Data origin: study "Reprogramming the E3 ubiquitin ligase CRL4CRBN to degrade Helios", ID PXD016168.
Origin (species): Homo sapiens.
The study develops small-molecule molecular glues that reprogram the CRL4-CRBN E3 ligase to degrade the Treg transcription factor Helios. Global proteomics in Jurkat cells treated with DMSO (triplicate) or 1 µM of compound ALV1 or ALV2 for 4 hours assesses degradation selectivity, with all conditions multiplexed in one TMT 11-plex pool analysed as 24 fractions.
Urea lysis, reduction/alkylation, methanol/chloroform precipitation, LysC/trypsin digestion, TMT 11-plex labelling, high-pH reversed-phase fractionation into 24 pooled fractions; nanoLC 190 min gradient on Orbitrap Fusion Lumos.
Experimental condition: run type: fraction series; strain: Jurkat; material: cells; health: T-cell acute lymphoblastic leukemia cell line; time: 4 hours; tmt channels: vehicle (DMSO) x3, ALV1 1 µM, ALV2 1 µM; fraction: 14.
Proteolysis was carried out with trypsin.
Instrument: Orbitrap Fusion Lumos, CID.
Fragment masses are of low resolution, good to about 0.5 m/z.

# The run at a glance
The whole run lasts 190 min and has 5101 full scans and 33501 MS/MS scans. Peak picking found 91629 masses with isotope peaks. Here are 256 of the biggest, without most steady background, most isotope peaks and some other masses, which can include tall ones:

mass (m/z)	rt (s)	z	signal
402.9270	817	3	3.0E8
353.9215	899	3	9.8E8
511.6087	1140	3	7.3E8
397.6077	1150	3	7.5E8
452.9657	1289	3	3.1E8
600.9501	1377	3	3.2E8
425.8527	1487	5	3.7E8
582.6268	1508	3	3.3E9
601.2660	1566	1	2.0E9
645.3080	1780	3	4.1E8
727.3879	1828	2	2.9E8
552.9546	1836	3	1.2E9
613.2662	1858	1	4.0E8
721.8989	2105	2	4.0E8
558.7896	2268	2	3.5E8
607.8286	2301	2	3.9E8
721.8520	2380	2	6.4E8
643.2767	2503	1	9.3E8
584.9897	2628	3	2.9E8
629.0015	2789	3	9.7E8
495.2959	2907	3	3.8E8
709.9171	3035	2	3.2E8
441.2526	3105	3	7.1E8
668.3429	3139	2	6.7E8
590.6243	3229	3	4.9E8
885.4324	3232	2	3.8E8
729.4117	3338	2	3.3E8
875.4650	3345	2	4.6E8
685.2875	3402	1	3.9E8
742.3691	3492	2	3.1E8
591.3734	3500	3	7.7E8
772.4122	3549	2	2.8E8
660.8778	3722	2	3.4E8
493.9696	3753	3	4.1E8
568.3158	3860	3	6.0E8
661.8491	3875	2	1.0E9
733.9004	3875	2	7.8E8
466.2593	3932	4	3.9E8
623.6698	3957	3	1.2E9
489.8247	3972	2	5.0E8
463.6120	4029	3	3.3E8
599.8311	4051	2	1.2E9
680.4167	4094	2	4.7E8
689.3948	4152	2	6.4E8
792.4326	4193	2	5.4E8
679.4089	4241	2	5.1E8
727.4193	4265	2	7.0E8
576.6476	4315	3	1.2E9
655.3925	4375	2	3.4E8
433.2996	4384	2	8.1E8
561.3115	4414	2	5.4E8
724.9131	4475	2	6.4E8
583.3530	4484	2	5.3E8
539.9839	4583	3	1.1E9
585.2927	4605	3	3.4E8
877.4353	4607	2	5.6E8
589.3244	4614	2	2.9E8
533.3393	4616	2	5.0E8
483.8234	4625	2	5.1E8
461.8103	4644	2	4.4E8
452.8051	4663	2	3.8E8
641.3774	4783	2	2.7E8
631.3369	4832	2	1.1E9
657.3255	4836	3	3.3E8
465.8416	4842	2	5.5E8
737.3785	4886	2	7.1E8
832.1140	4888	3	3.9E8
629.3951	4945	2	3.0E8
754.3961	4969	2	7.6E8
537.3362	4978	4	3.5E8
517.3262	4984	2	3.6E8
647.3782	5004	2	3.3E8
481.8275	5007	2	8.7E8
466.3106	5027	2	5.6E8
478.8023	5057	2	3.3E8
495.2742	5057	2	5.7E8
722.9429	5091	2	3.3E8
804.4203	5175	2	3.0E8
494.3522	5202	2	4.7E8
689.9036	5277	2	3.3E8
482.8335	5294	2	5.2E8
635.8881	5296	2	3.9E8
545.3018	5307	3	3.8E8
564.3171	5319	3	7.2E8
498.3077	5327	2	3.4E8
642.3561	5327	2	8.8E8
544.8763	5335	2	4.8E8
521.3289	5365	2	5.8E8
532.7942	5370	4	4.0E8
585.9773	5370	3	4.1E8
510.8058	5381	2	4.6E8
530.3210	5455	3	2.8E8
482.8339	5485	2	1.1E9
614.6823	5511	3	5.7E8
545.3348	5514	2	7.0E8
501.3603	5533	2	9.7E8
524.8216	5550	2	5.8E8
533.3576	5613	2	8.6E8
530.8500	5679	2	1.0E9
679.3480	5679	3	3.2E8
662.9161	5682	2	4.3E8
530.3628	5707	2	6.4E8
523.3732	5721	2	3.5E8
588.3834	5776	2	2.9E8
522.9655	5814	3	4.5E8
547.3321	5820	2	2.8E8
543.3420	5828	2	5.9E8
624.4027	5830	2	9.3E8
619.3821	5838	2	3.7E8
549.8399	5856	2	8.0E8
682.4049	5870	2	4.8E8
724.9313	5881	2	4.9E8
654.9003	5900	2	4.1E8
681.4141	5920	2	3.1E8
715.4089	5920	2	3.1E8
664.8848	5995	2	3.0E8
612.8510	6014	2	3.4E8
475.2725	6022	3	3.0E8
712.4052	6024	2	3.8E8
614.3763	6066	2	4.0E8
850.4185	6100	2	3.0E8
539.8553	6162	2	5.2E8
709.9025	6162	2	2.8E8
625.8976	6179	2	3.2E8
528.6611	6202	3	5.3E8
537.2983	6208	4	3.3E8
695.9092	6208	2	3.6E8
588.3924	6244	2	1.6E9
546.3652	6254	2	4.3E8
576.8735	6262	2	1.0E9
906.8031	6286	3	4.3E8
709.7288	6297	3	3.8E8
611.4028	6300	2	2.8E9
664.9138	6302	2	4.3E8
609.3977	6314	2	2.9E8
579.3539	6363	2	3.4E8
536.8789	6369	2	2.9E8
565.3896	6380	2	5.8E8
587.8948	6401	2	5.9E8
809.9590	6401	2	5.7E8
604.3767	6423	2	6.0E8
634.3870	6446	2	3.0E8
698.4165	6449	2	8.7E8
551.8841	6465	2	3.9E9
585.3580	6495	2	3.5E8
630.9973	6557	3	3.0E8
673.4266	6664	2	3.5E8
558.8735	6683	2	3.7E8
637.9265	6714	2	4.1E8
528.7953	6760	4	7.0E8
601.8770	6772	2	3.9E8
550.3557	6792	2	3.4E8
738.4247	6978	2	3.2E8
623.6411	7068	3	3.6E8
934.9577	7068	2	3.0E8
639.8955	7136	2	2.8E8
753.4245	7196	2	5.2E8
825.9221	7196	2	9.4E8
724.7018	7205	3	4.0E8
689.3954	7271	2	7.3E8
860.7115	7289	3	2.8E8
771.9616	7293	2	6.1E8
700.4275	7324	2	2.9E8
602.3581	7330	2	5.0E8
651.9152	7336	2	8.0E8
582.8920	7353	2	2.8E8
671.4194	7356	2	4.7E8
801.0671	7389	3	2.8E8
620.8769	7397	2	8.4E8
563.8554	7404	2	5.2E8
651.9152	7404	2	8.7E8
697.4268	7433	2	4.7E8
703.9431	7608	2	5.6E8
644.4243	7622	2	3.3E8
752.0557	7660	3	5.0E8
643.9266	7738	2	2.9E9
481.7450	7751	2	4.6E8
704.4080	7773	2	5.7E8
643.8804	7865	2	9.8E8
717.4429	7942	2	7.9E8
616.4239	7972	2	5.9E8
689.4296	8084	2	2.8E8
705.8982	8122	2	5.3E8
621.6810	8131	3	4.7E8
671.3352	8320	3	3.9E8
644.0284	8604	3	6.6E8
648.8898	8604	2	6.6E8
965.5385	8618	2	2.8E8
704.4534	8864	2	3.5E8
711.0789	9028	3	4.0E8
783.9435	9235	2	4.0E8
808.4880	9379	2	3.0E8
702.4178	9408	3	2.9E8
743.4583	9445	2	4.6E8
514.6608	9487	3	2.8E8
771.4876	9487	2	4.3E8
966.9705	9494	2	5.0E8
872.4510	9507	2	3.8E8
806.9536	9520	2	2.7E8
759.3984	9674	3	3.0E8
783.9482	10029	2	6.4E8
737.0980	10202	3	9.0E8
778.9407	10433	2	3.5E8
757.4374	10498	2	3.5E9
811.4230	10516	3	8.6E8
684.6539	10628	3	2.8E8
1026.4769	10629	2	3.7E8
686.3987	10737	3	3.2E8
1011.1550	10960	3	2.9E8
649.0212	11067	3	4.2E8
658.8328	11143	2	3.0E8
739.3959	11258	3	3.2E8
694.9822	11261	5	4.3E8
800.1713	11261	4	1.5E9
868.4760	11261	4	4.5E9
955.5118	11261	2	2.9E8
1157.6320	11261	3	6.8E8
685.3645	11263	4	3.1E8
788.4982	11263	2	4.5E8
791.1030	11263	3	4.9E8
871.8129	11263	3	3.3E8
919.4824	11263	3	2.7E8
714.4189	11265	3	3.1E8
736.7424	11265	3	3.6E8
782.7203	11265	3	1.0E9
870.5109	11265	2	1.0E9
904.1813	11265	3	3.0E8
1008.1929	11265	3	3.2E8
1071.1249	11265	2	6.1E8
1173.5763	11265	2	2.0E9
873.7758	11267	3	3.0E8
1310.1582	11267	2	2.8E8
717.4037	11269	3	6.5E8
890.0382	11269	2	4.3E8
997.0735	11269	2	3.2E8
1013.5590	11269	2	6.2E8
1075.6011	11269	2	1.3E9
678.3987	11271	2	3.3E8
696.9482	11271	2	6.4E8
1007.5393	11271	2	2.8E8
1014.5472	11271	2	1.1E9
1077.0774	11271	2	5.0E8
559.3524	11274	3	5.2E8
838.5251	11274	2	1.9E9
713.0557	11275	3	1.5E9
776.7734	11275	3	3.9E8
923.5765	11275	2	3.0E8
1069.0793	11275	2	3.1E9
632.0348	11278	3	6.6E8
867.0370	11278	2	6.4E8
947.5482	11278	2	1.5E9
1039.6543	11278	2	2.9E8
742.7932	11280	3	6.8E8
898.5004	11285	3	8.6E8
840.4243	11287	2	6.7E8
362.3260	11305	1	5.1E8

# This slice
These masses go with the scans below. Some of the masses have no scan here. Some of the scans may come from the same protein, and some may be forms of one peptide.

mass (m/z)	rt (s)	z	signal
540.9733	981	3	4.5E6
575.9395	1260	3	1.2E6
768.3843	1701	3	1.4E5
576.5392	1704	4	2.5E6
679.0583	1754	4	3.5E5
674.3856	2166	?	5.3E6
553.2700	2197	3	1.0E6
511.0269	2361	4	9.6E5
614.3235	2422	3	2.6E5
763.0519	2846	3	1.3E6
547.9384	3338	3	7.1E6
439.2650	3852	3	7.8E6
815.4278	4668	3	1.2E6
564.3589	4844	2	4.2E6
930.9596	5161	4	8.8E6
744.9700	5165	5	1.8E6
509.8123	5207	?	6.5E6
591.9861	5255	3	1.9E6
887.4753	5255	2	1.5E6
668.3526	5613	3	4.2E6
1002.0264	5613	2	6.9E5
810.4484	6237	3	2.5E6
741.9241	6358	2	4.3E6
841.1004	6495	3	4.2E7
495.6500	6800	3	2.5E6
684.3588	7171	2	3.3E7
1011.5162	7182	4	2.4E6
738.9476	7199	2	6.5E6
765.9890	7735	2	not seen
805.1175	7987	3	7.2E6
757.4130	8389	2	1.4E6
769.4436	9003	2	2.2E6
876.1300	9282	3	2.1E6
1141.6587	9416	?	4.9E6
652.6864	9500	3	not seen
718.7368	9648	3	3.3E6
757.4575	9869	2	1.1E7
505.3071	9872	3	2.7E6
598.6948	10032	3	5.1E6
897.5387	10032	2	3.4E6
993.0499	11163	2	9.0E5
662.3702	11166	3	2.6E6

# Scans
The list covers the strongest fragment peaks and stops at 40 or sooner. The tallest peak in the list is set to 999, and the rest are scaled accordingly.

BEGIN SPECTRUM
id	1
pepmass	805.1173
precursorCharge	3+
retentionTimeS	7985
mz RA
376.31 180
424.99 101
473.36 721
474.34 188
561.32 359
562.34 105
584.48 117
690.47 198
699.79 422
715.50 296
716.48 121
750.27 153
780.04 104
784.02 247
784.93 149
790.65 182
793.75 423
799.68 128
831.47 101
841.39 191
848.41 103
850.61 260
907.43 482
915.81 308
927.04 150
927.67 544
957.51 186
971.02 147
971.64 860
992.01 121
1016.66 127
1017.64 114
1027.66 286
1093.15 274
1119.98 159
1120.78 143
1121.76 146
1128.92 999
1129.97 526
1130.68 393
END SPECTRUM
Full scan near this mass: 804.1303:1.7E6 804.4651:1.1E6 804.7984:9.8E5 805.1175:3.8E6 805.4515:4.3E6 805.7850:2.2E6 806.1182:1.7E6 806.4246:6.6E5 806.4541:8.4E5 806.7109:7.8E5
Putative peptide: (tmt)-MAEMRPPLIETSINQPK(tmt)
Reliability: 99%
From: Erbin (ERBIN, Q96RT1)
Marked peaks: 376.31: y1 | 473.36: y2 | 715.50: y4 | 1016.66: y7 | 927.04: y14++ | 992.01: y15++ | 561.32: b3 | 848.41: b5 | 424.99: b5++ | 699.79: b10++ | 750.27: b11++ | 793.75: b12++ | 907.43: b14++ | 971.02: b15++ | 584.48: y3-NH3 | 831.47: b5-NH3 | 690.47: b10-H2O++ | 474.34: y2 M+1 | 562.34: b3 M+1 | 716.48: y4 M+1

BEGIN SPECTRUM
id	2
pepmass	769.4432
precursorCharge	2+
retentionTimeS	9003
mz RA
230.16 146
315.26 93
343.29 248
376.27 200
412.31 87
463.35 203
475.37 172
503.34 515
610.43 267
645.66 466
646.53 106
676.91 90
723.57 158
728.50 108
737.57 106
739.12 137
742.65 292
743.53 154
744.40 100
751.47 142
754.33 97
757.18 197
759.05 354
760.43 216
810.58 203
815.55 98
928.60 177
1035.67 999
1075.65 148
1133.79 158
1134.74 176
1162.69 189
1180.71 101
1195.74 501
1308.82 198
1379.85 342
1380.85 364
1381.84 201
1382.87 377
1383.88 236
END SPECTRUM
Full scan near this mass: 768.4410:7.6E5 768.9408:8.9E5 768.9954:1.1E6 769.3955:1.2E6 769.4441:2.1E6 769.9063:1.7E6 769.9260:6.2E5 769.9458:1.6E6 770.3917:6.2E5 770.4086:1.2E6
Putative peptide: (tmt)-LC(cam)PQSLFSK(tmt)
Reliability: 99%
From: Midasin (MDN1, Q9NU22)
Marked peaks: 376.27: y1 | 463.35: y2 | 610.43: y3 | 723.57: y4 | 810.58: y5 | 1035.67: y7 | 1195.74: y8 | 343.29: b1 | 503.34: b2 | 728.50: b4 | 815.55: b5 | 928.60: b6 | 1075.65: b7 | 1162.69: b8 | 315.26: a1 | 475.37: a2 | 760.43: parent-H2O++

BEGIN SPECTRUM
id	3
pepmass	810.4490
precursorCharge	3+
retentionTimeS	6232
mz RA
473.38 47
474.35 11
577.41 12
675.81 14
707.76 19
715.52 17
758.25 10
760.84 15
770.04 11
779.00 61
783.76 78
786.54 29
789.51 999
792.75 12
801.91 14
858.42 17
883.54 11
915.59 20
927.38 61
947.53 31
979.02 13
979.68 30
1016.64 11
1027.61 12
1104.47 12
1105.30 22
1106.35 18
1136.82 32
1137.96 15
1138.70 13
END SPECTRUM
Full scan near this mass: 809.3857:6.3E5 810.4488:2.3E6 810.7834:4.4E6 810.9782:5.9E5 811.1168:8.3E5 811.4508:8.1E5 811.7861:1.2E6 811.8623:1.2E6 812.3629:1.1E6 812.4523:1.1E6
Putative peptide: (tmt)-M(ox)AEMRPPLIETSINQPK(tmt)
Reliability: 80%
Other possibilities: (tmt)-MAEM(ox)RPPLIETSINQPK(tmt) [15%]
The site of the modification is ambiguous.
From: Erbin (ERBIN, Q96RT1)
Marked peaks (best match): 473.38: y2 | 915.59: y6 | 783.76: y12++ | 927.38: y14++ | 474.35: y2 M+1

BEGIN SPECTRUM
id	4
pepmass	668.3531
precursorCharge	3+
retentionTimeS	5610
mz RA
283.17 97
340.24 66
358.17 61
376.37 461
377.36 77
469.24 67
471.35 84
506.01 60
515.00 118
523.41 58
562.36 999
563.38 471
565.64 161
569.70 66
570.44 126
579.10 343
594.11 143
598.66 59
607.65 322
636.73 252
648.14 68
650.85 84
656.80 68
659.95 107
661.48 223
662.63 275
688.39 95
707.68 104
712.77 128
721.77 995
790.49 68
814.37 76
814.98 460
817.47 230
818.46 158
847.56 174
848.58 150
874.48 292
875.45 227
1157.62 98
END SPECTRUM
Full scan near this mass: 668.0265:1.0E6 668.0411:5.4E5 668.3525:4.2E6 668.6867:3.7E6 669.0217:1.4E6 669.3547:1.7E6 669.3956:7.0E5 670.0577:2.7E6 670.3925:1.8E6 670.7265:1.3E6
Putative peptide: (tmt)-QLGC(cam)EGPGQGEVWK(tmt)
Reliability: 99%
From: Alsin (ALS2, Q96Q42)
Marked peaks: 376.37: y1 | 562.36: y2 | 661.48: y3 | 790.49: y4 | 847.56: y5 | 565.64: y8++ | 594.11: y9++ | 358.17: b1 | 471.35: b2 | 688.39: b4 | 817.47: b5 | 874.48: b6 | 515.00: b8++ | 579.10: b9++ | 607.65: b10++ | 721.77: b12++ | 506.01: b8-H2O++ | 569.70: b9-H2O++ | 662.63: parent-H2O+++ | 377.36: y1 M+1 | 563.38: y2 M+1

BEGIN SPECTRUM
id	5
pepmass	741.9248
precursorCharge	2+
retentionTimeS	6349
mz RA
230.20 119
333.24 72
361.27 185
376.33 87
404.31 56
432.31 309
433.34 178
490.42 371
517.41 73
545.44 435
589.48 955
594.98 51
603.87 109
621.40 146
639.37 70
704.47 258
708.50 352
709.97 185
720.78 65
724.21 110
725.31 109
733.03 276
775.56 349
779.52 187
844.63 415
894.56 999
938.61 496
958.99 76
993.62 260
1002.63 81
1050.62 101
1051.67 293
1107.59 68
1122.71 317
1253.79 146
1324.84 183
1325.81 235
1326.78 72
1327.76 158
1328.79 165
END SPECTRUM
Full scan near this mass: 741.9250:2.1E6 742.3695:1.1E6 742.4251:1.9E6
Putative peptide: (tmt)-MALYADVGGK(tmt)
Reliability: 99%
From: Translocon-associated protein subunit delta (SSR4, P51571)
Marked peaks: 376.33: y1 | 433.34: y2 | 490.42: y3 | 589.48: y4 | 704.47: y5 | 775.56: y6 | 938.61: y7 | 1051.67: y8 | 1122.71: y9 | 361.27: b1 | 432.31: b2 | 545.44: b3 | 708.50: b4 | 779.52: b5 | 894.56: b6 | 993.62: b7 | 1050.62: b8 | 1107.59: b9 | 333.24: a1 | 404.31: a2 | 517.41: a3 | 733.03: parent-H2O++

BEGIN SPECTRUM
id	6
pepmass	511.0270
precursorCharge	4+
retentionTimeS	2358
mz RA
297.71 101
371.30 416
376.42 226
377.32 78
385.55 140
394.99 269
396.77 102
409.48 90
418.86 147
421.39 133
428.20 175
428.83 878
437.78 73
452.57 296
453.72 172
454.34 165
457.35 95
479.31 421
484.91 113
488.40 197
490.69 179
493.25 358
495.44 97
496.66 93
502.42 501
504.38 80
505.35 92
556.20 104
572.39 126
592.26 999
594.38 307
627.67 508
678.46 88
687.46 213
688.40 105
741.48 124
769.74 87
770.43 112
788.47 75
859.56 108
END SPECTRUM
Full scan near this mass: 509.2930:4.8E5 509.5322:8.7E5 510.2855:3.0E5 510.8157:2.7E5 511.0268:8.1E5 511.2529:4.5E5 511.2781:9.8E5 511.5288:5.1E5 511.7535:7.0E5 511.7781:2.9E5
Putative peptide: (tmt)-NLDDTAYLHQHQK(tmt)
Reliability: 99%
From: Zinc finger protein 417 (ZNF417, Q8TAU3) (or a close relative)
Marked peaks: 376.42: y1 | 504.38: y2 | 385.55: y4++ | 592.26: y7++ | 627.67: y8++ | 418.86: y8+++ | 452.57: y9+++ | 457.35: b2 | 572.39: b3 | 687.46: b4 | 788.47: b5 | 859.56: b6 | 556.20: b12+++ | 770.43: b5-H2O | 421.39: b6-H2O++ | 394.99: b5++ or y7+++ | 769.74: b11++ or y4 | 377.32: y1 M+1 | 688.40: b4 M+1

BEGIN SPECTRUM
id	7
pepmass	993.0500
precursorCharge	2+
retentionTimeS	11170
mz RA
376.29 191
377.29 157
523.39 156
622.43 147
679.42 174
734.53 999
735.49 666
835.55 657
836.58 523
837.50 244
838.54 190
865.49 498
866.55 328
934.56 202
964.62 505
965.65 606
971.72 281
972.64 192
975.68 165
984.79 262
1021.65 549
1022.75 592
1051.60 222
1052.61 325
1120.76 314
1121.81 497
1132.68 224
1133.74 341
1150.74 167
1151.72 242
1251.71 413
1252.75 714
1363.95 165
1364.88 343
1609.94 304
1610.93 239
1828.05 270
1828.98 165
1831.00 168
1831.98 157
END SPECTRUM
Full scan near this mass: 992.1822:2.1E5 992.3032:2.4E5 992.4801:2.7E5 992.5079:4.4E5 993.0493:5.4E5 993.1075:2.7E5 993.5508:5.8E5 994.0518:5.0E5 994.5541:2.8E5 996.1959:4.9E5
Putative peptide: (tmt)-FSSAGWVSVTPNFK(tmt)
Reliability: 99%
From: Nitric oxide-associated protein 1 (NOA1, Q8NC60)
Marked peaks: 376.29: y1 | 734.53: y4 | 835.55: y5 | 934.56: y6 | 1021.65: y7 | 1120.76: y8 | 1363.95: y10 | 377.29: b1 | 622.43: b4 | 679.42: b5 | 865.49: b6 | 964.62: b7 | 1051.60: b8 | 1150.74: b9 | 1251.71: b10 | 1609.94: b13 | 1132.68: b9-H2O | 523.39: y2 or a3 | 866.55: b6 M+1 | 1610.93: b13 M+1

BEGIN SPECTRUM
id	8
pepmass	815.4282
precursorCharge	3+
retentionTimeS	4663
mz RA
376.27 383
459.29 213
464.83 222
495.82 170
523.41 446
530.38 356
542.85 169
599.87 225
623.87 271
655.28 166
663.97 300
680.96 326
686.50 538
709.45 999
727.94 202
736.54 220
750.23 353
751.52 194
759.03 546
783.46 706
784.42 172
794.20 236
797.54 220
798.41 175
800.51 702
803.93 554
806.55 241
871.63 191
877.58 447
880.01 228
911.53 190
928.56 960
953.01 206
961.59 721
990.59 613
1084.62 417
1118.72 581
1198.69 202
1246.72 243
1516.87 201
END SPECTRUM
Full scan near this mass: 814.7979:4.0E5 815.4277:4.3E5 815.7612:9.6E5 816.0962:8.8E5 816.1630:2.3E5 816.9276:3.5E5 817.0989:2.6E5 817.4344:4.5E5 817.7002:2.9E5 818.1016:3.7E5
Putative peptide: (tmt)-TQAPSYLQQNGVQNYM(ox)K(tmt)
Reliability: 99%
From: Cullin-5 (CUL5, Q93034)
Marked peaks: 376.27: y1 | 523.41: y2 | 686.50: y3 | 800.51: y4 | 928.56: y5 | 464.83: y5++ | 1084.62: y7 | 542.85: y7++ | 1198.69: y8 | 599.87: y8++ | 663.97: y9++ | 727.94: y10++ | 459.29: b2 | 530.38: b3 | 877.58: b6 | 990.59: b7 | 495.82: b7++ | 1118.72: b8 | 1246.72: b9 | 623.87: b9++ | 680.96: b10++ | 709.45: b11++ | 1516.87: b12 | 759.03: b12++ | 880.01: b14++ | 961.59: b15++ | 783.46: y4-NH3 | 911.53: y5-NH3 | 750.23: b12-H2O++

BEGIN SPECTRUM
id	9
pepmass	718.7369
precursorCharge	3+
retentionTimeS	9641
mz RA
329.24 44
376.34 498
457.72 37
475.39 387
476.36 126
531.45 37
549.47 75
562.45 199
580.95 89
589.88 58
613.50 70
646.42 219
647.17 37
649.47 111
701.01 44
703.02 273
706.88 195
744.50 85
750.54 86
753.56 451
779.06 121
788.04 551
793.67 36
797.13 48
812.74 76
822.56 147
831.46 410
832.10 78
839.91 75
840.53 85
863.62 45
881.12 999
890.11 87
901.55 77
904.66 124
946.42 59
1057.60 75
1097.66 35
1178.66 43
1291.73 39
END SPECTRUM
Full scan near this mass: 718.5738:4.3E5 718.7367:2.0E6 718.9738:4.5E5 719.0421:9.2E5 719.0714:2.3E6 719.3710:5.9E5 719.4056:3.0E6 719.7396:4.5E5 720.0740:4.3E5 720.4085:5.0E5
Putative peptide: (tmt)-EPTIDETYILTSSVK(tmt)
Reliability: 99%
From: Midasin (MDN1, Q9NU22)
Marked peaks: 376.34: y1 | 475.39: y2 | 562.45: y3 | 649.47: y4 | 750.54: y5 | 863.62: y6 | 1178.66: b8 | 589.88: b8++ | 1291.73: b9 | 646.42: b9++ | 703.02: b10++ | 753.56: b11++ | 797.13: b12++ | 840.53: b13++ | 580.95: b8-H2O++ | 744.50: b11-H2O++ | 788.04: b12-H2O++ | 831.46: b13-H2O++ | 881.12: b14-H2O++ | 476.36: y2 M+1

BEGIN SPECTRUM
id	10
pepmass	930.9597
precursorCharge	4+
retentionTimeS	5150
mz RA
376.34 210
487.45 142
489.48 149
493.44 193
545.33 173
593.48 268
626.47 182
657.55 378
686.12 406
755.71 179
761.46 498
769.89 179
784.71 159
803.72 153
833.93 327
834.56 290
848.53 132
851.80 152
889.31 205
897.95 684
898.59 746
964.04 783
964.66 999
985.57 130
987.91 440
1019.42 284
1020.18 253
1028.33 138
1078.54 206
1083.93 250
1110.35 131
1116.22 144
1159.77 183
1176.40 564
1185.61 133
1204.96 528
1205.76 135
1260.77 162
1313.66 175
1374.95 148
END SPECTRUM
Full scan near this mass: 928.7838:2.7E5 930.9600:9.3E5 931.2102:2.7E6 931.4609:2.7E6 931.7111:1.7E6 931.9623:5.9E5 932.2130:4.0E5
Putative peptide: (tmt)-TVDTDSHAEQGPAQQPQAQVEDADAFEHIK(tmt)
Reliability: 99%
From: Midasin (MDN1, Q9NU22)
Marked peaks: 376.34: y1 | 489.48: y2 | 626.47: y3 | 487.45: y6++ | 964.04: y15++ | 1028.33: y16++ | 1176.40: y19++ | 784.71: y19+++ | 1204.96: y20++ | 803.72: y20+++ | 987.91: y25+++ | 545.33: b3 | 761.46: b5 | 848.53: b6 | 985.57: b7 | 493.44: b7++ | 1185.61: b9 | 593.48: b9++ | 1313.66: b10 | 657.55: b10++ | 769.89: b13++ | 833.93: b14++ | 897.95: b15++ | 1110.35: b19++ | 1374.95: b24++ | 1078.54: b28+++ | 1116.22: b29+++ | 686.12: b11++ or y16+++ | 1159.77: y8 or b20++

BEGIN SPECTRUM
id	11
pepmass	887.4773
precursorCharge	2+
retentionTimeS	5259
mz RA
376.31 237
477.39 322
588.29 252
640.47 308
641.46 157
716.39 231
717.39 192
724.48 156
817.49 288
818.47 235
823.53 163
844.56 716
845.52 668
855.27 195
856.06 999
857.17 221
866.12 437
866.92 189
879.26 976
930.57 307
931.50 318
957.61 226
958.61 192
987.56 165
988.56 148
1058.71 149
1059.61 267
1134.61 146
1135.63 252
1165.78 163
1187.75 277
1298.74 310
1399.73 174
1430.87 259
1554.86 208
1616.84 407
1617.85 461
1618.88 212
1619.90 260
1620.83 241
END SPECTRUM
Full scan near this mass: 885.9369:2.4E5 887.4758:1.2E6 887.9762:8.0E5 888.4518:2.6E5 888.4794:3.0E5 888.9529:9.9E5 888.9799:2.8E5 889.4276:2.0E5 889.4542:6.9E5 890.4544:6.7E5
Putative peptide: (tmt)-DNEQTIGFYTK(tmt)
Reliability: 99%
From: Mitogen-activated protein kinase kinase kinase 5 (MAP3K5, Q99683)
Marked peaks: 376.31: y1 | 477.39: y2 | 640.47: y3 | 844.56: y5 | 957.61: y6 | 1058.71: y7 | 588.29: b3 | 716.39: b4 | 817.49: b5 | 930.57: b6 | 987.56: b7 | 1134.61: b8 | 1298.74: y9-NH3 | 641.46: y3 M+1

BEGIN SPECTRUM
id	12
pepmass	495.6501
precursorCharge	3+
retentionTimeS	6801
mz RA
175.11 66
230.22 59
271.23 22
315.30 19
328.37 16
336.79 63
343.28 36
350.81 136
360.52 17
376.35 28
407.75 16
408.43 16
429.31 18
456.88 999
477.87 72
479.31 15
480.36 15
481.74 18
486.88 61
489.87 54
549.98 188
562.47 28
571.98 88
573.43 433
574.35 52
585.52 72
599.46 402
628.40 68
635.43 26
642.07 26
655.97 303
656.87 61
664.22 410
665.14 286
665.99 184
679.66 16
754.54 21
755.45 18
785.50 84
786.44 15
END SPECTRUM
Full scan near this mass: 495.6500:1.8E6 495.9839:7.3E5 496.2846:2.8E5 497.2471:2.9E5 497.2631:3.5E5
Putative peptide: (tmt)-LK(tmt)PDWVLR
Reliability: 99%
From: Abnormal spindle-like microcephaly-associated protein (ASPM, Q8IZT6)
Marked peaks: 175.11: y1 | 573.43: y4 | 785.50: y6 | 571.98: y7++ | 343.28: b1 | 350.81: b2++ | 456.88: b4++ | 549.98: b5++ | 599.46: b6++ | 655.97: b7++ | 271.23: y2-NH3 | 489.87: parent-H2O+++ | 574.35: y4 M+1 | 786.44: y6 M+1

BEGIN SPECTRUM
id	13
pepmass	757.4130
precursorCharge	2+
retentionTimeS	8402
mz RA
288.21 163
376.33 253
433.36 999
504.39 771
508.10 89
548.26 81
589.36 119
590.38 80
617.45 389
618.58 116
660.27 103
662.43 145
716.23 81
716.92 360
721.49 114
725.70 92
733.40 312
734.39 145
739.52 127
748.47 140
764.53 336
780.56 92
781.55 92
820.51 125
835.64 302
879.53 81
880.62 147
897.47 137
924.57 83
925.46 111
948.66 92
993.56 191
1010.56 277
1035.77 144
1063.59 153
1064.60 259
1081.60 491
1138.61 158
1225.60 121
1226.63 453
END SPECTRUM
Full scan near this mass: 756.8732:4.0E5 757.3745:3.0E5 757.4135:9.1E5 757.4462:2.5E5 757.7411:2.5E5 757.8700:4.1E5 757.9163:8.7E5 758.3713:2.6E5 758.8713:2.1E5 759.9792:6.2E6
Putative peptide: NNSYSLAFLAGK(tmt)
Reliability: 99%
From: E3 ubiquitin-protein ligase RNF169 (RNF169, Q8NCN4)
Marked peaks: 376.33: y1 | 433.36: y2 | 504.39: y3 | 617.45: y4 | 764.53: y5 | 835.64: y6 | 948.66: y7 | 1035.77: y8 | 897.47: b8 | 1010.56: b9 | 1081.60: b10 | 1138.61: b11 | 548.26: b5-H2O | 662.43: b6-NH3 | 733.40: b7-NH3 | 879.53: b8-H2O | 993.56: b9-NH3 | 1063.59: b10-H2O | 1064.60: b10-NH3 | 288.21: a3 | 748.47: parent-H2O++ | 618.58: y4 M+1 | 734.39: b7-NH3 M+1

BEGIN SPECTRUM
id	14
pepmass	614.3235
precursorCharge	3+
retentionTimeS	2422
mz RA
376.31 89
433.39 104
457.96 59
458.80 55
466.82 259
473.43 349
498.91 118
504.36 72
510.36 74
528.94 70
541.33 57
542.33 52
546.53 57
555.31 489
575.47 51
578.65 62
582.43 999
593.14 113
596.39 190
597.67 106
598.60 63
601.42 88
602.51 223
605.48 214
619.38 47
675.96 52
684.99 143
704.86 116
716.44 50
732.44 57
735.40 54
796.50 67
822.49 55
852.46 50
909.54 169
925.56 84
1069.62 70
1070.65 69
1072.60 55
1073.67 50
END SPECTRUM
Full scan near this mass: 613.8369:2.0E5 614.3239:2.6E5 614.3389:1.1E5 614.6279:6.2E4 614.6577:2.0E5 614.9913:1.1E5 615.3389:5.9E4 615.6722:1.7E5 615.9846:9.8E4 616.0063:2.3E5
Putative peptide: (tmt)-VTSSMSSPSM(ox)QPK(tmt)
Reliability: 90%
Other possibilities: (tmt)-VTSSM(ox)SSPSMQPK(tmt) [5%]
The site of the modification is ambiguous.
From: Liprin-alpha-1 (PPFIA1, Q13136)
Marked peaks (best match): 376.31: y1 | 473.43: y2 | 601.42: y3 | 466.82: y6++ | 510.36: y7++ | 619.38: y9++ | 735.40: b5 | 822.49: b6 | 909.54: b7 | 684.99: b11++ | 675.96: b11-H2O++

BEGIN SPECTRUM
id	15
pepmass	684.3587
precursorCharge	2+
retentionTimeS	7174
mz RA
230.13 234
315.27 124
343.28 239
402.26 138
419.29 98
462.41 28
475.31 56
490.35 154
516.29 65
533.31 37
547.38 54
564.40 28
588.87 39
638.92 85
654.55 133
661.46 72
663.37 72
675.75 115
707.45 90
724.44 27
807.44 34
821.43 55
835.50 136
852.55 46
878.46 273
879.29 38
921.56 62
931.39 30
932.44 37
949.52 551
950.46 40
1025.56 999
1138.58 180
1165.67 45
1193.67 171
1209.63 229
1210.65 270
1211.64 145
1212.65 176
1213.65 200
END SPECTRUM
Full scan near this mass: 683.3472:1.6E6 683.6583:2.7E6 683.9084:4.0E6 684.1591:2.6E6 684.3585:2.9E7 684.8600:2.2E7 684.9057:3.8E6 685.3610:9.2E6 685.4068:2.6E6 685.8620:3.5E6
Putative peptide: (tmt)-IFGC(cam)QNPFR
Reliability: 99%
From: Midasin (MDN1, Q9NU22)
Marked peaks: 419.29: y3 | 533.31: y4 | 661.46: y5 | 821.43: y6 | 878.46: y7 | 1025.56: y8 | 343.28: b1 | 490.35: b2 | 547.38: b3 | 707.45: b4 | 835.50: b5 | 949.52: b6 | 1193.67: b8 | 402.26: y3-NH3 | 516.29: y4-NH3 | 931.39: b6-H2O | 932.44: b6-NH3 | 315.27: a1 | 462.41: a2 | 807.44: a5 | 921.56: a6 | 1165.67: a8 | 675.75: parent-H2O++ | 879.29: y7 M+1 | 950.46: b6 M+1

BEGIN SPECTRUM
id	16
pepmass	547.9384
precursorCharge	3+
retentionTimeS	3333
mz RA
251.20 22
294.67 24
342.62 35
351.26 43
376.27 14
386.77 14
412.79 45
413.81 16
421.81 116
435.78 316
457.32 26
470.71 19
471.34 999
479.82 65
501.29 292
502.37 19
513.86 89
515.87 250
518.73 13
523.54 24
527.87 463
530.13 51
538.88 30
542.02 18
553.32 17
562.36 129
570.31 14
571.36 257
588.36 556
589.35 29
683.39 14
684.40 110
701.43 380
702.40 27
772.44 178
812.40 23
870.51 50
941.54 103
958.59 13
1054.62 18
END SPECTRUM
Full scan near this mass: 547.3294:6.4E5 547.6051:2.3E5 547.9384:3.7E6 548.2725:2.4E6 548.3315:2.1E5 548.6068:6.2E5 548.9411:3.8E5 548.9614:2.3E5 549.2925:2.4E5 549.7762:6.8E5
Putative peptide: (tmt)-HGEMWAISPNDR
Reliability: 99%
From: Erbin (ERBIN, Q96RT1)
Marked peaks: 501.29: y4 | 251.20: y4++ | 588.36: y5 | 294.67: y5++ | 701.43: y6 | 351.26: y6++ | 772.44: y7 | 958.59: y8 | 479.82: y8++ | 553.32: b3 | 684.40: b4 | 870.51: b5 | 435.78: b5++ | 941.54: b6 | 471.34: b6++ | 1054.62: b7 | 527.87: b7++ | 562.36: b8-H2O++ | 571.36: b8++ or y5-NH3 | 502.37: y4 M+1 | 589.35: y5 M+1 | 702.40: y6 M+1

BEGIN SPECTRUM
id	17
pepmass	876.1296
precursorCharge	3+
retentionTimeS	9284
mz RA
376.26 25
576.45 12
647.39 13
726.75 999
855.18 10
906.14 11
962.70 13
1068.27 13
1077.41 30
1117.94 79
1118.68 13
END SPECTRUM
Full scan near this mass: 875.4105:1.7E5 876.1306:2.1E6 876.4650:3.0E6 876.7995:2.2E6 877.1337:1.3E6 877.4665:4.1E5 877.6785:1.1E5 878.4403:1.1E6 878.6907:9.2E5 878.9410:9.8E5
Putative peptide: (tmt)-SGTTAPLGFDEM(ox)EVEIQTVK(tmt)
Reliability: 60%
From: Midasin (MDN1, Q9NU22), if the peptide is right
Marked peaks: 376.26: y1 | 647.39: b5 | 726.75: b12++

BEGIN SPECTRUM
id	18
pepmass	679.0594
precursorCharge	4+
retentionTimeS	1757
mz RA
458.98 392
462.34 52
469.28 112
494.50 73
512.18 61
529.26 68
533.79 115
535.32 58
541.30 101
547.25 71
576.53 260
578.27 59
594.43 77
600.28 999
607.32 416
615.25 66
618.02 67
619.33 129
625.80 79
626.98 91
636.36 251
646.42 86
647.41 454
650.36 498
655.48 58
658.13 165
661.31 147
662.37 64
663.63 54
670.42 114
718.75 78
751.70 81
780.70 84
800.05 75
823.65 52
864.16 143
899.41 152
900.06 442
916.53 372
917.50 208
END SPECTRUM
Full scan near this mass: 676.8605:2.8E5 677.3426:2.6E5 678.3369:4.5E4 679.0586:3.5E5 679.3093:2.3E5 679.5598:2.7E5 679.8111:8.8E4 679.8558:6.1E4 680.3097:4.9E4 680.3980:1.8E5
Putative peptide: (tmt)-HHSWSDSSVGC(cam)EQAPEEVSEAR
Reliability: 95%
From: Midasin (MDN1, Q9NU22)
Marked peaks: 462.34: y4 | 916.53: y8 | 458.98: y8++ | 626.98: b9++ | 655.48: b10++ | 800.05: b12++ | 864.16: b13++ | 576.53: b13+++ | 600.28: b14+++ | 751.70: b18+++ | 533.79: b7++ or b12+++ | 780.70: y14++ or b19+++ | 899.41: b14++ or y8-NH3 | 917.50: y8 M+1

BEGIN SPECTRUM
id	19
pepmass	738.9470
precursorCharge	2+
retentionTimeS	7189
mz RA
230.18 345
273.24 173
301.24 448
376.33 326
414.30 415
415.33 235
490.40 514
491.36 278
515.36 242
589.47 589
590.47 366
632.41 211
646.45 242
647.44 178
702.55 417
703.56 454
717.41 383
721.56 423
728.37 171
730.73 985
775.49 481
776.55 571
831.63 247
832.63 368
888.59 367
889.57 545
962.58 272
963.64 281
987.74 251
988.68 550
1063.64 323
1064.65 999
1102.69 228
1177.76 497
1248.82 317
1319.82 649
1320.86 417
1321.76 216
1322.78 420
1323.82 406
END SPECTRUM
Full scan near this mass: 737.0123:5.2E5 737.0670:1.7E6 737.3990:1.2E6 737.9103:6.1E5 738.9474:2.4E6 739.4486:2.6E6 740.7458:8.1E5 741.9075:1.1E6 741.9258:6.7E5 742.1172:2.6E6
Putative peptide: (tmt)-AITMEIVNK(tmt)
Reliability: 99%
From: Midasin (MDN1, Q9NU22)
Marked peaks: 376.33: y1 | 490.40: y2 | 589.47: y3 | 702.55: y4 | 831.63: y5 | 962.58: y6 | 1063.64: y7 | 301.24: b1 | 414.30: b2 | 515.36: b3 | 646.45: b4 | 775.49: b5 | 888.59: b6 | 987.74: b7 | 273.24: a1

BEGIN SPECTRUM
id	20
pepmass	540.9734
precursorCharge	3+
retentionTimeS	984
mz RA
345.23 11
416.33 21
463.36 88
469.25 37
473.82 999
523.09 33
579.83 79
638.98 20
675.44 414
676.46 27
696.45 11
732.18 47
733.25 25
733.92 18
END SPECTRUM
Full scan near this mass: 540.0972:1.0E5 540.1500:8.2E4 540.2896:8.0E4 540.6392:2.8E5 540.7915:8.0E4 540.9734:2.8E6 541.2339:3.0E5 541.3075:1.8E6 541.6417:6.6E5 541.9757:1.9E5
Putative peptide: (tmt)-DK(tmt)EDPDSK(tmt)
Reliability: 99%
From: Midasin (MDN1, Q9NU22)
Marked peaks: 463.36: y2 | 675.44: y4 | 345.23: b1 | 416.33: b3++ | 473.82: b4++ | 579.83: b6++ | 676.46: y4 M+1

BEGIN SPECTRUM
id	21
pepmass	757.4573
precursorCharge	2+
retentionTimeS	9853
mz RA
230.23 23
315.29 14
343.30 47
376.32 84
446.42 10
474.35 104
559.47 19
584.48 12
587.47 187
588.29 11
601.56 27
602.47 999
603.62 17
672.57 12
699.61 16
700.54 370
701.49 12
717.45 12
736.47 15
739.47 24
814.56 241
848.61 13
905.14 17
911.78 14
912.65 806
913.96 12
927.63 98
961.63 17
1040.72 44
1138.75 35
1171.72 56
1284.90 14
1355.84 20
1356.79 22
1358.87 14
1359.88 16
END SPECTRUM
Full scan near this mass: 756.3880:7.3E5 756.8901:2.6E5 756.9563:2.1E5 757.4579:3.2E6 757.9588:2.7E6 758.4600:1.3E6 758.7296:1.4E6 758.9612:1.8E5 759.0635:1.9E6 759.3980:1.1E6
Putative peptide: (tmt)-LMILPDPEK(tmt)
Reliability: 99%
From: Structural maintenance of chromosomes flexible hinge domain-containing protein 1 (SMCHD1, A6NHR9)
Marked peaks: 376.32: y1 | 602.47: y3 | 814.56: y5 | 927.63: y6 | 1040.72: y7 | 1171.72: y8 | 343.30: b1 | 474.35: b2 | 587.47: b3 | 700.54: b4 | 912.65: b6 | 1138.75: b8 | 446.42: a2 | 559.47: a3 | 588.29: b3 M+1 | 603.62: y3 M+1 | 701.49: b4 M+1

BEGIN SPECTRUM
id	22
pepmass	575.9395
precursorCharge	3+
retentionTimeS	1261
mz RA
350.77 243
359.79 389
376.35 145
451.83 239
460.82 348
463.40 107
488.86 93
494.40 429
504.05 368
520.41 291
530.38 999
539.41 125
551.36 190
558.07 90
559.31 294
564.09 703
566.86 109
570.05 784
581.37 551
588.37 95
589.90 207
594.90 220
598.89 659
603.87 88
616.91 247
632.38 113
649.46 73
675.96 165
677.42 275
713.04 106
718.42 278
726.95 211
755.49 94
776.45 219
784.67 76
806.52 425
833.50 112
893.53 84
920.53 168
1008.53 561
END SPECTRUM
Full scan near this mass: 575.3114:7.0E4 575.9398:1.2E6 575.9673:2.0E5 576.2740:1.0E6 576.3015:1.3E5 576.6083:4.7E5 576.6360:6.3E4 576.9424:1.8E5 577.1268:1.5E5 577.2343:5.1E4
Putative peptide: (tmt)-QGDFESDHSGYVR
Reliability: 99%
From: Structural maintenance of chromosomes flexible hinge domain-containing protein 1 (SMCHD1, A6NHR9)
Marked peaks: 494.40: y4 | 581.37: y5 | 718.42: y6 | 359.79: y6++ | 833.50: y7 | 920.53: y8 | 460.82: y8++ | 598.89: y10++ | 530.38: b3 | 677.42: b4 | 806.52: b5 | 893.53: b6 | 1008.53: b7 | 616.91: b9++ | 726.95: b11++ | 776.45: b12++ | 451.83: y8-H2O++ | 589.90: y10-H2O++ | 675.96: y12-H2O++ | 649.46: a4 | 350.77: y6-H2O++ or y9+++ | 570.05: parent-H2O+++

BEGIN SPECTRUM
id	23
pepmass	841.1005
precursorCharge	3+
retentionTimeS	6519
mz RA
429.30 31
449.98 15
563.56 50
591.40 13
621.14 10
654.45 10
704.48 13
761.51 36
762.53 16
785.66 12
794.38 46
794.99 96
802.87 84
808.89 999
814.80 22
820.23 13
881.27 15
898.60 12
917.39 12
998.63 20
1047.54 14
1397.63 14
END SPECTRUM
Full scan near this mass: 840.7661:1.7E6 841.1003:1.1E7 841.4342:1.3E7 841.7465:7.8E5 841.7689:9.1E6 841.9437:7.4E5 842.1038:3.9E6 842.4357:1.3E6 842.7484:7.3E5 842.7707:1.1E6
Putative peptide: (tmt)-AGAPGALS(ph)PSYDGGLHGLQSK(tmt)
Reliability: 95%
From: Transcription factor E2-alpha (TCF3, P15923)
Marked peaks: 591.40: y3 | 704.48: y4 | 761.51: y5 | 898.60: y6 | 563.56: y9++ | 794.38: y13++ | 429.30: b3 | 654.45: b6 | 808.89: parent-H3PO4+++ | 762.53: y5 M+1

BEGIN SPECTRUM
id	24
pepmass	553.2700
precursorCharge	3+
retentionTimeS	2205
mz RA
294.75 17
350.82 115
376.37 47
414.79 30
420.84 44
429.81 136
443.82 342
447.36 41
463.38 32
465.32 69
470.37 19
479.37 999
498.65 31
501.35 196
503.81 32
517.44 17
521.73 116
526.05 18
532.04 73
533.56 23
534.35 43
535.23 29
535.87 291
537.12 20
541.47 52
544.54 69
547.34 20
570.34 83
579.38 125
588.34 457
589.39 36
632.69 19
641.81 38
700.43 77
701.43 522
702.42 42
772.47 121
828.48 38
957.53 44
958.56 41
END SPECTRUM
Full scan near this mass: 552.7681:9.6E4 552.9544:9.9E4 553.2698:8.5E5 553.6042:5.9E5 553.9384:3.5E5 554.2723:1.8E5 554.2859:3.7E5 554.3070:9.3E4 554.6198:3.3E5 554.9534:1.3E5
Relative to scan 16, this peptide measures about 15.99 Da heavier. Recurring here: scan 16's y4, y5, y6 and y7. Shifted by that mass, divided by the ion's charge: that scan's b4 to 700.43, b5++ to 443.82, b6 to 957.53, b6++ to 479.37, b7++ to 535.87.
Putative peptide: (tmt)-HGEM(ox)WAISPNDR
Reliability: 90%
From: Erbin (ERBIN, Q96RT1)
Marked peaks: 501.35: y4 | 588.34: y5 | 701.43: y6 | 772.47: y7 | 700.43: b4 | 350.82: b4++ | 443.82: b5++ | 957.53: b6 | 479.37: b6++ | 535.87: b7++ | 579.38: b8++ | 570.34: y5-H2O or b8-H2O++ | 589.39: y5 M+1 | 702.42: y6 M+1

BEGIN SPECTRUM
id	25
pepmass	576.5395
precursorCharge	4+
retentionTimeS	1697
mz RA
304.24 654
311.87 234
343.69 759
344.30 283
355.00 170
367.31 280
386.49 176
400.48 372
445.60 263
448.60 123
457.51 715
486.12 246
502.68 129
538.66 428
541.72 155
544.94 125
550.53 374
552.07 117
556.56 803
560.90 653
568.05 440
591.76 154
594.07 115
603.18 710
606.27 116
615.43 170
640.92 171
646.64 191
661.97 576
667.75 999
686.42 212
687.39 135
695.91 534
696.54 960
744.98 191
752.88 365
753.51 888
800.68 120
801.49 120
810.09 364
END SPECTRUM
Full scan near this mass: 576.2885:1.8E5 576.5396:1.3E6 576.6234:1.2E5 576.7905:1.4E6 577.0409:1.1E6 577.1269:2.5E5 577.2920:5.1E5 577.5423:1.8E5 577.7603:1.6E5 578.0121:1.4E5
Putative peptide: (tmt)-HM(ox)GDLNGEEADK(tmt)LDER
Reliability: 99%
From: Midasin (MDN1, Q9NU22)
Marked peaks: 304.24: y2 | 603.18: y8++ | 695.91: y10++ | 752.88: y11++ | 646.64: y15+++ | 367.31: b1 | 686.42: b4 | 343.69: b4++ | 400.48: b5++ | 457.51: b6++ | 550.53: b8++ | 594.07: y8-H2O++ | 445.60: y9+++ or y5++ | 667.75: y9++ or b14+++

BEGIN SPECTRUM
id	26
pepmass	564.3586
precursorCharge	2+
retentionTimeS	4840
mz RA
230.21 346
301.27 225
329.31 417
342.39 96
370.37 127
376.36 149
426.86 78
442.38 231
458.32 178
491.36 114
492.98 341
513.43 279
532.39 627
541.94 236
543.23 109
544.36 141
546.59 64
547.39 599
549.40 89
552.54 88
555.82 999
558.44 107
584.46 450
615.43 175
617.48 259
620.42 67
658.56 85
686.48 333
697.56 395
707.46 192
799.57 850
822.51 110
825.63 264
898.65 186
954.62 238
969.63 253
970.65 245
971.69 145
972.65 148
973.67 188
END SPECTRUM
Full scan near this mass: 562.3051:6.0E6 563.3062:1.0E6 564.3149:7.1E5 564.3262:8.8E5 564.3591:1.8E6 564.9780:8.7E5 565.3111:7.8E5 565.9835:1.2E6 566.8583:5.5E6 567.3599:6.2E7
Putative peptide: (tmt)-VLAAVQAAR
Reliability: 95%
From: Midasin (MDN1, Q9NU22)
Marked peaks: 544.36: y5 | 615.43: y6 | 686.48: y7 | 799.57: y8 | 329.31: b1 | 442.38: b2 | 513.43: b3 | 584.46: b4 | 301.27: a1 | 555.82: parent-H2O++

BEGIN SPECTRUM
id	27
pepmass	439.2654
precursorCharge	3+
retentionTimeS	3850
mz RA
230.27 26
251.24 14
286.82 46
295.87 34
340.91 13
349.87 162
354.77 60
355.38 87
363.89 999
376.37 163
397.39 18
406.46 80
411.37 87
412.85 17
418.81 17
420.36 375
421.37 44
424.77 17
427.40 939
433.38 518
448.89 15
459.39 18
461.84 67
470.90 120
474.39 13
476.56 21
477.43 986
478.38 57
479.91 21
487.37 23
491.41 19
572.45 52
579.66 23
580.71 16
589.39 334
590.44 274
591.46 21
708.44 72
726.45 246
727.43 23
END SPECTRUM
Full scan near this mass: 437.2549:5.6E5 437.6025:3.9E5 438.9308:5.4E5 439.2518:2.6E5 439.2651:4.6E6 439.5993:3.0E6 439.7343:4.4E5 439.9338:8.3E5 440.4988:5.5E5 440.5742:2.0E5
Putative peptide: (tmt)-MLDHLTK(tmt)
Reliability: 99%
From: Liprin-alpha-1 (PPFIA1, Q13136) (or a close relative)
Marked peaks: 376.37: y1 | 477.43: y2 | 590.44: y3 | 474.39: b2 | 589.39: b3 | 726.45: b4 | 363.89: b4++ | 420.36: b5++ | 470.90: b6++ | 572.45: y3-H2O | 708.44: b4-H2O | 354.77: b4-H2O++ | 411.37: b5-H2O++ | 461.84: b6-H2O++ | 433.38: parent-H2O+++ | 591.46: y3 M+1

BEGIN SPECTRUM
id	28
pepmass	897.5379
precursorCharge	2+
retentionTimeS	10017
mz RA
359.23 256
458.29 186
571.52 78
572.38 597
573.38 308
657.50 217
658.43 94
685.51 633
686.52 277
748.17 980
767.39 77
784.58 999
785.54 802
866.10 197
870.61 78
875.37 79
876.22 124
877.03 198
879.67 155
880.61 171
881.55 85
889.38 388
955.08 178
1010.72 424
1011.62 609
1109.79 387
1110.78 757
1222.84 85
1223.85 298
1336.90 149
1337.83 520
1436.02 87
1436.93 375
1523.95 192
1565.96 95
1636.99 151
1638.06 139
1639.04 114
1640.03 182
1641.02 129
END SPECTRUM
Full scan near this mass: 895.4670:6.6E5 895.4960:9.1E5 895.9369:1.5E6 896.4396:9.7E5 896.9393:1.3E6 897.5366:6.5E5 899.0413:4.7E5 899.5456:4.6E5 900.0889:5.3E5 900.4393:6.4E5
Putative peptide: (tmt)-EVNIVLPTQSIVPR
Reliability: 90%
From: Nitric oxide-associated protein 1 (NOA1, Q8NC60)
Marked peaks: 571.52: y5 | 1010.72: y9 | 1109.79: y10 | 1222.84: y11 | 1336.90: y12 | 1436.02: y13 | 359.23: b1 | 458.29: b2 | 572.38: b3 | 685.51: b4 | 784.58: b5 | 1223.85: b9 | 767.39: b5-NH3 | 879.67: b6-H2O | 657.50: a4 | 880.61: b6-NH3 or y8-NH3 | 686.52: b4 M+1

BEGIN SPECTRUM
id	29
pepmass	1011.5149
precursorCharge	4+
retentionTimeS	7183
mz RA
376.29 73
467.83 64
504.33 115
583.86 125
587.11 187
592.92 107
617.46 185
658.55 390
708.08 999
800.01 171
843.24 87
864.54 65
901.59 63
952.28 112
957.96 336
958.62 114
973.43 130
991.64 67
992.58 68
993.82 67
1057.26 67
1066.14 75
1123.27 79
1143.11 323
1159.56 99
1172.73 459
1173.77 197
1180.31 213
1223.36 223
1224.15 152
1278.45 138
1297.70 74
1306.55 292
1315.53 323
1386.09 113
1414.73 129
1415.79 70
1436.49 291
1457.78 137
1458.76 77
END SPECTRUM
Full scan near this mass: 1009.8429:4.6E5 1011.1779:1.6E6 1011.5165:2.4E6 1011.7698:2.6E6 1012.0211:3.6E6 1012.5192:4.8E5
Putative peptide: (tmt)-SHTPNPASYMVPSSASTSVNNPVSQTPSSGQVIQK(tmt)
Reliability: 99%
From: PAN2-PAN3 deadenylation complex subunit PAN3 (PAN3, Q58A45)
Marked peaks: 376.29: y1 | 504.33: y2 | 617.46: y3 | 901.59: y6 | 1172.73: y9 | 587.11: y9++ | 1223.36: y22++ | 467.83: b7++ | 592.92: b9++ | 658.55: b10++ | 1414.73: b11 | 708.08: b11++ | 800.01: b13++ | 973.43: b17++ | 1066.14: b19++ | 1123.27: b20++ | 1180.31: b21++ | 1278.45: b23++ | 1386.09: b25++ | 1436.49: b26++ | 583.86: b9-H2O++ | 1297.70: b10-H2O | 1057.26: b19-H2O++ | 843.24: y14++ or b14++ | 1315.53: y24++ or b10 | 1173.77: y9 M+1 | 1415.79: b11 M+1

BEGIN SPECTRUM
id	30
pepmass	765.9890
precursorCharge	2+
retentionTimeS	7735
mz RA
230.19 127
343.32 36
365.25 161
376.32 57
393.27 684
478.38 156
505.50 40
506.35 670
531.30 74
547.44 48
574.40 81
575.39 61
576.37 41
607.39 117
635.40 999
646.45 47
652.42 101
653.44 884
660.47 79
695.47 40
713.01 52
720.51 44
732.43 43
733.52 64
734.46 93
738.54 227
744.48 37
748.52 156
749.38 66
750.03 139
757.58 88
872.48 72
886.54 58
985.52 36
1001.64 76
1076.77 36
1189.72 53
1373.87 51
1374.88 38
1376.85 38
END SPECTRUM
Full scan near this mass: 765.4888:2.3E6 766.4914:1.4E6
Putative peptide: (tmt)-LLGLMSLPTK(tmt)
Reliability: 30%
Other possibilities: (tmt)-RC(cam)ILNRIK(tmt) [30%]
More than one sequence is compatible with the scan.
From: Rabenosyn-5 (RBSN, Q9H1K0), if the peptide is right
Marked peaks (best match): 376.32: y1 | 574.40: y3 | 343.32: b1 | 1001.64: y7-NH3

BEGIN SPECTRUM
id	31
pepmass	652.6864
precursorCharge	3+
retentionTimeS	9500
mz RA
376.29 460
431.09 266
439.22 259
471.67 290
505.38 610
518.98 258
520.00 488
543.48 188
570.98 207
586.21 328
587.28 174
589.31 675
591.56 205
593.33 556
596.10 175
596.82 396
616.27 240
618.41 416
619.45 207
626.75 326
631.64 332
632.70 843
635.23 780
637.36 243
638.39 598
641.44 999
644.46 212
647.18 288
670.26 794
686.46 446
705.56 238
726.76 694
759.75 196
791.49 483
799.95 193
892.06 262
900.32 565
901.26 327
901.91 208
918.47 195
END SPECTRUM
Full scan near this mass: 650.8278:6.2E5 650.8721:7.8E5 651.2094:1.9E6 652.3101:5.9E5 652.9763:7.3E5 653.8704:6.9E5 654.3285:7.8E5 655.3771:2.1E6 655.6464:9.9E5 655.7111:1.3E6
Putative peptide: (tmt)-HWFSIYQM(ox)LEK(tmt)
Reliability: 90%
From: Midasin (MDN1, Q9NU22)
Marked peaks: 376.29: y1 | 505.38: y2 | 618.41: y3 | 900.32: b5 | 670.26: b8++ | 726.76: b9++ | 619.45: y3 M+1 | 901.26: b5 M+1

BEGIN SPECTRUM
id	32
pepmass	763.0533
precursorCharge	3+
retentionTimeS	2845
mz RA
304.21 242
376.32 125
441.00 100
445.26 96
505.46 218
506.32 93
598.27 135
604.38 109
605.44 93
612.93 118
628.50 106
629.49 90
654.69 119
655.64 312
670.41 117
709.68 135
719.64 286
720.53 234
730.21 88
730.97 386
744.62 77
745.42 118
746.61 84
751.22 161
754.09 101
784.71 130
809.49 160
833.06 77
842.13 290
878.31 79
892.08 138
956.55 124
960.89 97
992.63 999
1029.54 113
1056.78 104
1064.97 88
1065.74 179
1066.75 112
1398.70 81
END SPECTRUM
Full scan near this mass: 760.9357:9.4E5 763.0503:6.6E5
Putative peptide: (tmt)-HMGDLNGEEADK(tmt)LDER
Reliability: 90%
From: Midasin (MDN1, Q9NU22)
Marked peaks: 304.21: y2 | 809.49: y12++ | 960.89: y15++ | 670.41: b4 | 1398.70: b11 | 878.31: b12++ | 992.63: b14++ | 744.62: y11-NH3++ | 445.26: y5++ or y9+++ | 598.27: b9-NH3++ or b9-H2O++

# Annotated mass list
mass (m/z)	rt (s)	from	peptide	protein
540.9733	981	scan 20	(tmt)-DK(tmt)EDPDSK(tmt)	MDN1
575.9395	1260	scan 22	(tmt)-QGDFESDHSGYVR	SMCHD1
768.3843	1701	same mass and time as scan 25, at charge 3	(tmt)-HM(ox)GDLNGEEADK(tmt)LDER	MDN1
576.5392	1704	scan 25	(tmt)-HM(ox)GDLNGEEADK(tmt)LDER	MDN1
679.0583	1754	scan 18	(tmt)-HHSWSDSSVGC(cam)EQAPEEVSEAR	MDN1
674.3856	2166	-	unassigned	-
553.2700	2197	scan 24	(tmt)-HGEM(ox)WAISPNDR	ERBIN
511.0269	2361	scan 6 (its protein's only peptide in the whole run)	(tmt)-NLDDTAYLHQHQK(tmt)	ZNF417 (or a close relative) (rests on one peptide)
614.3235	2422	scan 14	(tmt)-VTSSMSSPSM(ox)QPK(tmt) (site uncertain)	PPFIA1
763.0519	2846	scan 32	(tmt)-HMGDLNGEEADK(tmt)LDER	MDN1
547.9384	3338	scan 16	(tmt)-HGEMWAISPNDR	ERBIN
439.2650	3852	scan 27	(tmt)-MLDHLTK(tmt)	PPFIA1 (or a close relative)
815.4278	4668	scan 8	(tmt)-TQAPSYLQQNGVQNYM(ox)K(tmt)	CUL5
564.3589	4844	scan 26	(tmt)-VLAAVQAAR	MDN1
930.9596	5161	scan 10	(tmt)-TVDTDSHAEQGPAQQPQAQVEDADAFEHIK(tmt)	MDN1
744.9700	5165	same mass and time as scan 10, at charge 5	(tmt)-TVDTDSHAEQGPAQQPQAQVEDADAFEHIK(tmt)	MDN1
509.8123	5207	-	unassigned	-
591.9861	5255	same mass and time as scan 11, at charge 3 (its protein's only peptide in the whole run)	(tmt)-DNEQTIGFYTK(tmt)	MAP3K5 (rests on one peptide)
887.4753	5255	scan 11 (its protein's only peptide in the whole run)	(tmt)-DNEQTIGFYTK(tmt)	MAP3K5 (rests on one peptide)
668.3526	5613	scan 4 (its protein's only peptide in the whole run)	(tmt)-QLGC(cam)EGPGQGEVWK(tmt)	ALS2 (rests on one peptide)
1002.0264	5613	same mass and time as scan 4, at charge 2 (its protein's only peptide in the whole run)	(tmt)-QLGC(cam)EGPGQGEVWK(tmt)	ALS2 (rests on one peptide)
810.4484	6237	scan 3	(tmt)-M(ox)AEMRPPLIETSINQPK(tmt) (site uncertain)	ERBIN
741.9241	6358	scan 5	(tmt)-MALYADVGGK(tmt)	SSR4
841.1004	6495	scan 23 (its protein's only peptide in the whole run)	(tmt)-AGAPGALS(ph)PSYDGGLHGLQSK(tmt)	TCF3 (rests on one peptide)
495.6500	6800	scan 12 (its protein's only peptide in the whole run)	(tmt)-LK(tmt)PDWVLR	ASPM (rests on one peptide)
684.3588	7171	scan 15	(tmt)-IFGC(cam)QNPFR	MDN1
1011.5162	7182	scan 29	(tmt)-SHTPNPASYMVPSSASTSVNNPVSQTPSSGQVIQK(tmt)	PAN3
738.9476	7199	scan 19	(tmt)-AITMEIVNK(tmt)	MDN1
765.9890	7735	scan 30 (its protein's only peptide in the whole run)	(tmt)-LLGLMSLPTK(tmt) (only a guess)	RBSN, if the peptide is right (rests on one peptide)
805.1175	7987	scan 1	(tmt)-MAEMRPPLIETSINQPK(tmt)	ERBIN
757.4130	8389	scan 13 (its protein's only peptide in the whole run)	NNSYSLAFLAGK(tmt)	RNF169 (rests on one peptide)
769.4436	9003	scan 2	(tmt)-LC(cam)PQSLFSK(tmt)	MDN1
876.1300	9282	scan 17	(tmt)-SGTTAPLGFDEM(ox)EVEIQTVK(tmt) (uncertain)	MDN1, if the peptide is right
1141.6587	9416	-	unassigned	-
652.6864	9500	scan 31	(tmt)-HWFSIYQM(ox)LEK(tmt)	MDN1
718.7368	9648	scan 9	(tmt)-EPTIDETYILTSSVK(tmt)	MDN1
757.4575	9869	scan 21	(tmt)-LMILPDPEK(tmt)	SMCHD1
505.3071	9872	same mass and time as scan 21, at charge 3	(tmt)-LMILPDPEK(tmt)	SMCHD1
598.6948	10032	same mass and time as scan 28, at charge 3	(tmt)-EVNIVLPTQSIVPR	NOA1
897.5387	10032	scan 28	(tmt)-EVNIVLPTQSIVPR	NOA1
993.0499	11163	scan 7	(tmt)-FSSAGWVSVTPNFK(tmt)	NOA1
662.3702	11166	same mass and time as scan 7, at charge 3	(tmt)-FSSAGWVSVTPNFK(tmt)	NOA1

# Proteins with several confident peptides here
- Scans 1, 3, 16 and 24: 2 peptides of Erbin (ERBIN, Q96RT1). These scans cover residues 609-625 and 1053-1064 of its 1412 residues.
- Scans 2, 9, 10, 15, 18, 19, 20, 25, 26, 31 and 32: 10 peptides of Midasin (MDN1, Q9NU22). These scans cover residues 511-532, 1049-1063, 1331-1339, 1864-1872, 2165-2173, 3837-3847, 4710-4717, 4762-4777, 5123-5152 and 5509-5517 of its 5596 residues. Scan 17 may belong here too.
- Scans 7 and 28: 2 peptides of Nitric oxide-associated protein 1 (NOA1, Q8NC60). These scans cover residues 514-527 and 625-638 of its 698 residues.
- Scans 14 and 27: 2 peptides of Liprin-alpha-1 (PPFIA1, Q13136). These scans cover residues 993-999 and 1166-1178 of its 1202 residues. 1 of the peptides could also come from a close relative.
- Scans 21 and 22: 2 peptides of Structural maintenance of chromosomes flexible hinge domain-containing protein 1 (SMCHD1, A6NHR9). These scans cover residues 208-220 and 1359-1367 of its 2005 residues.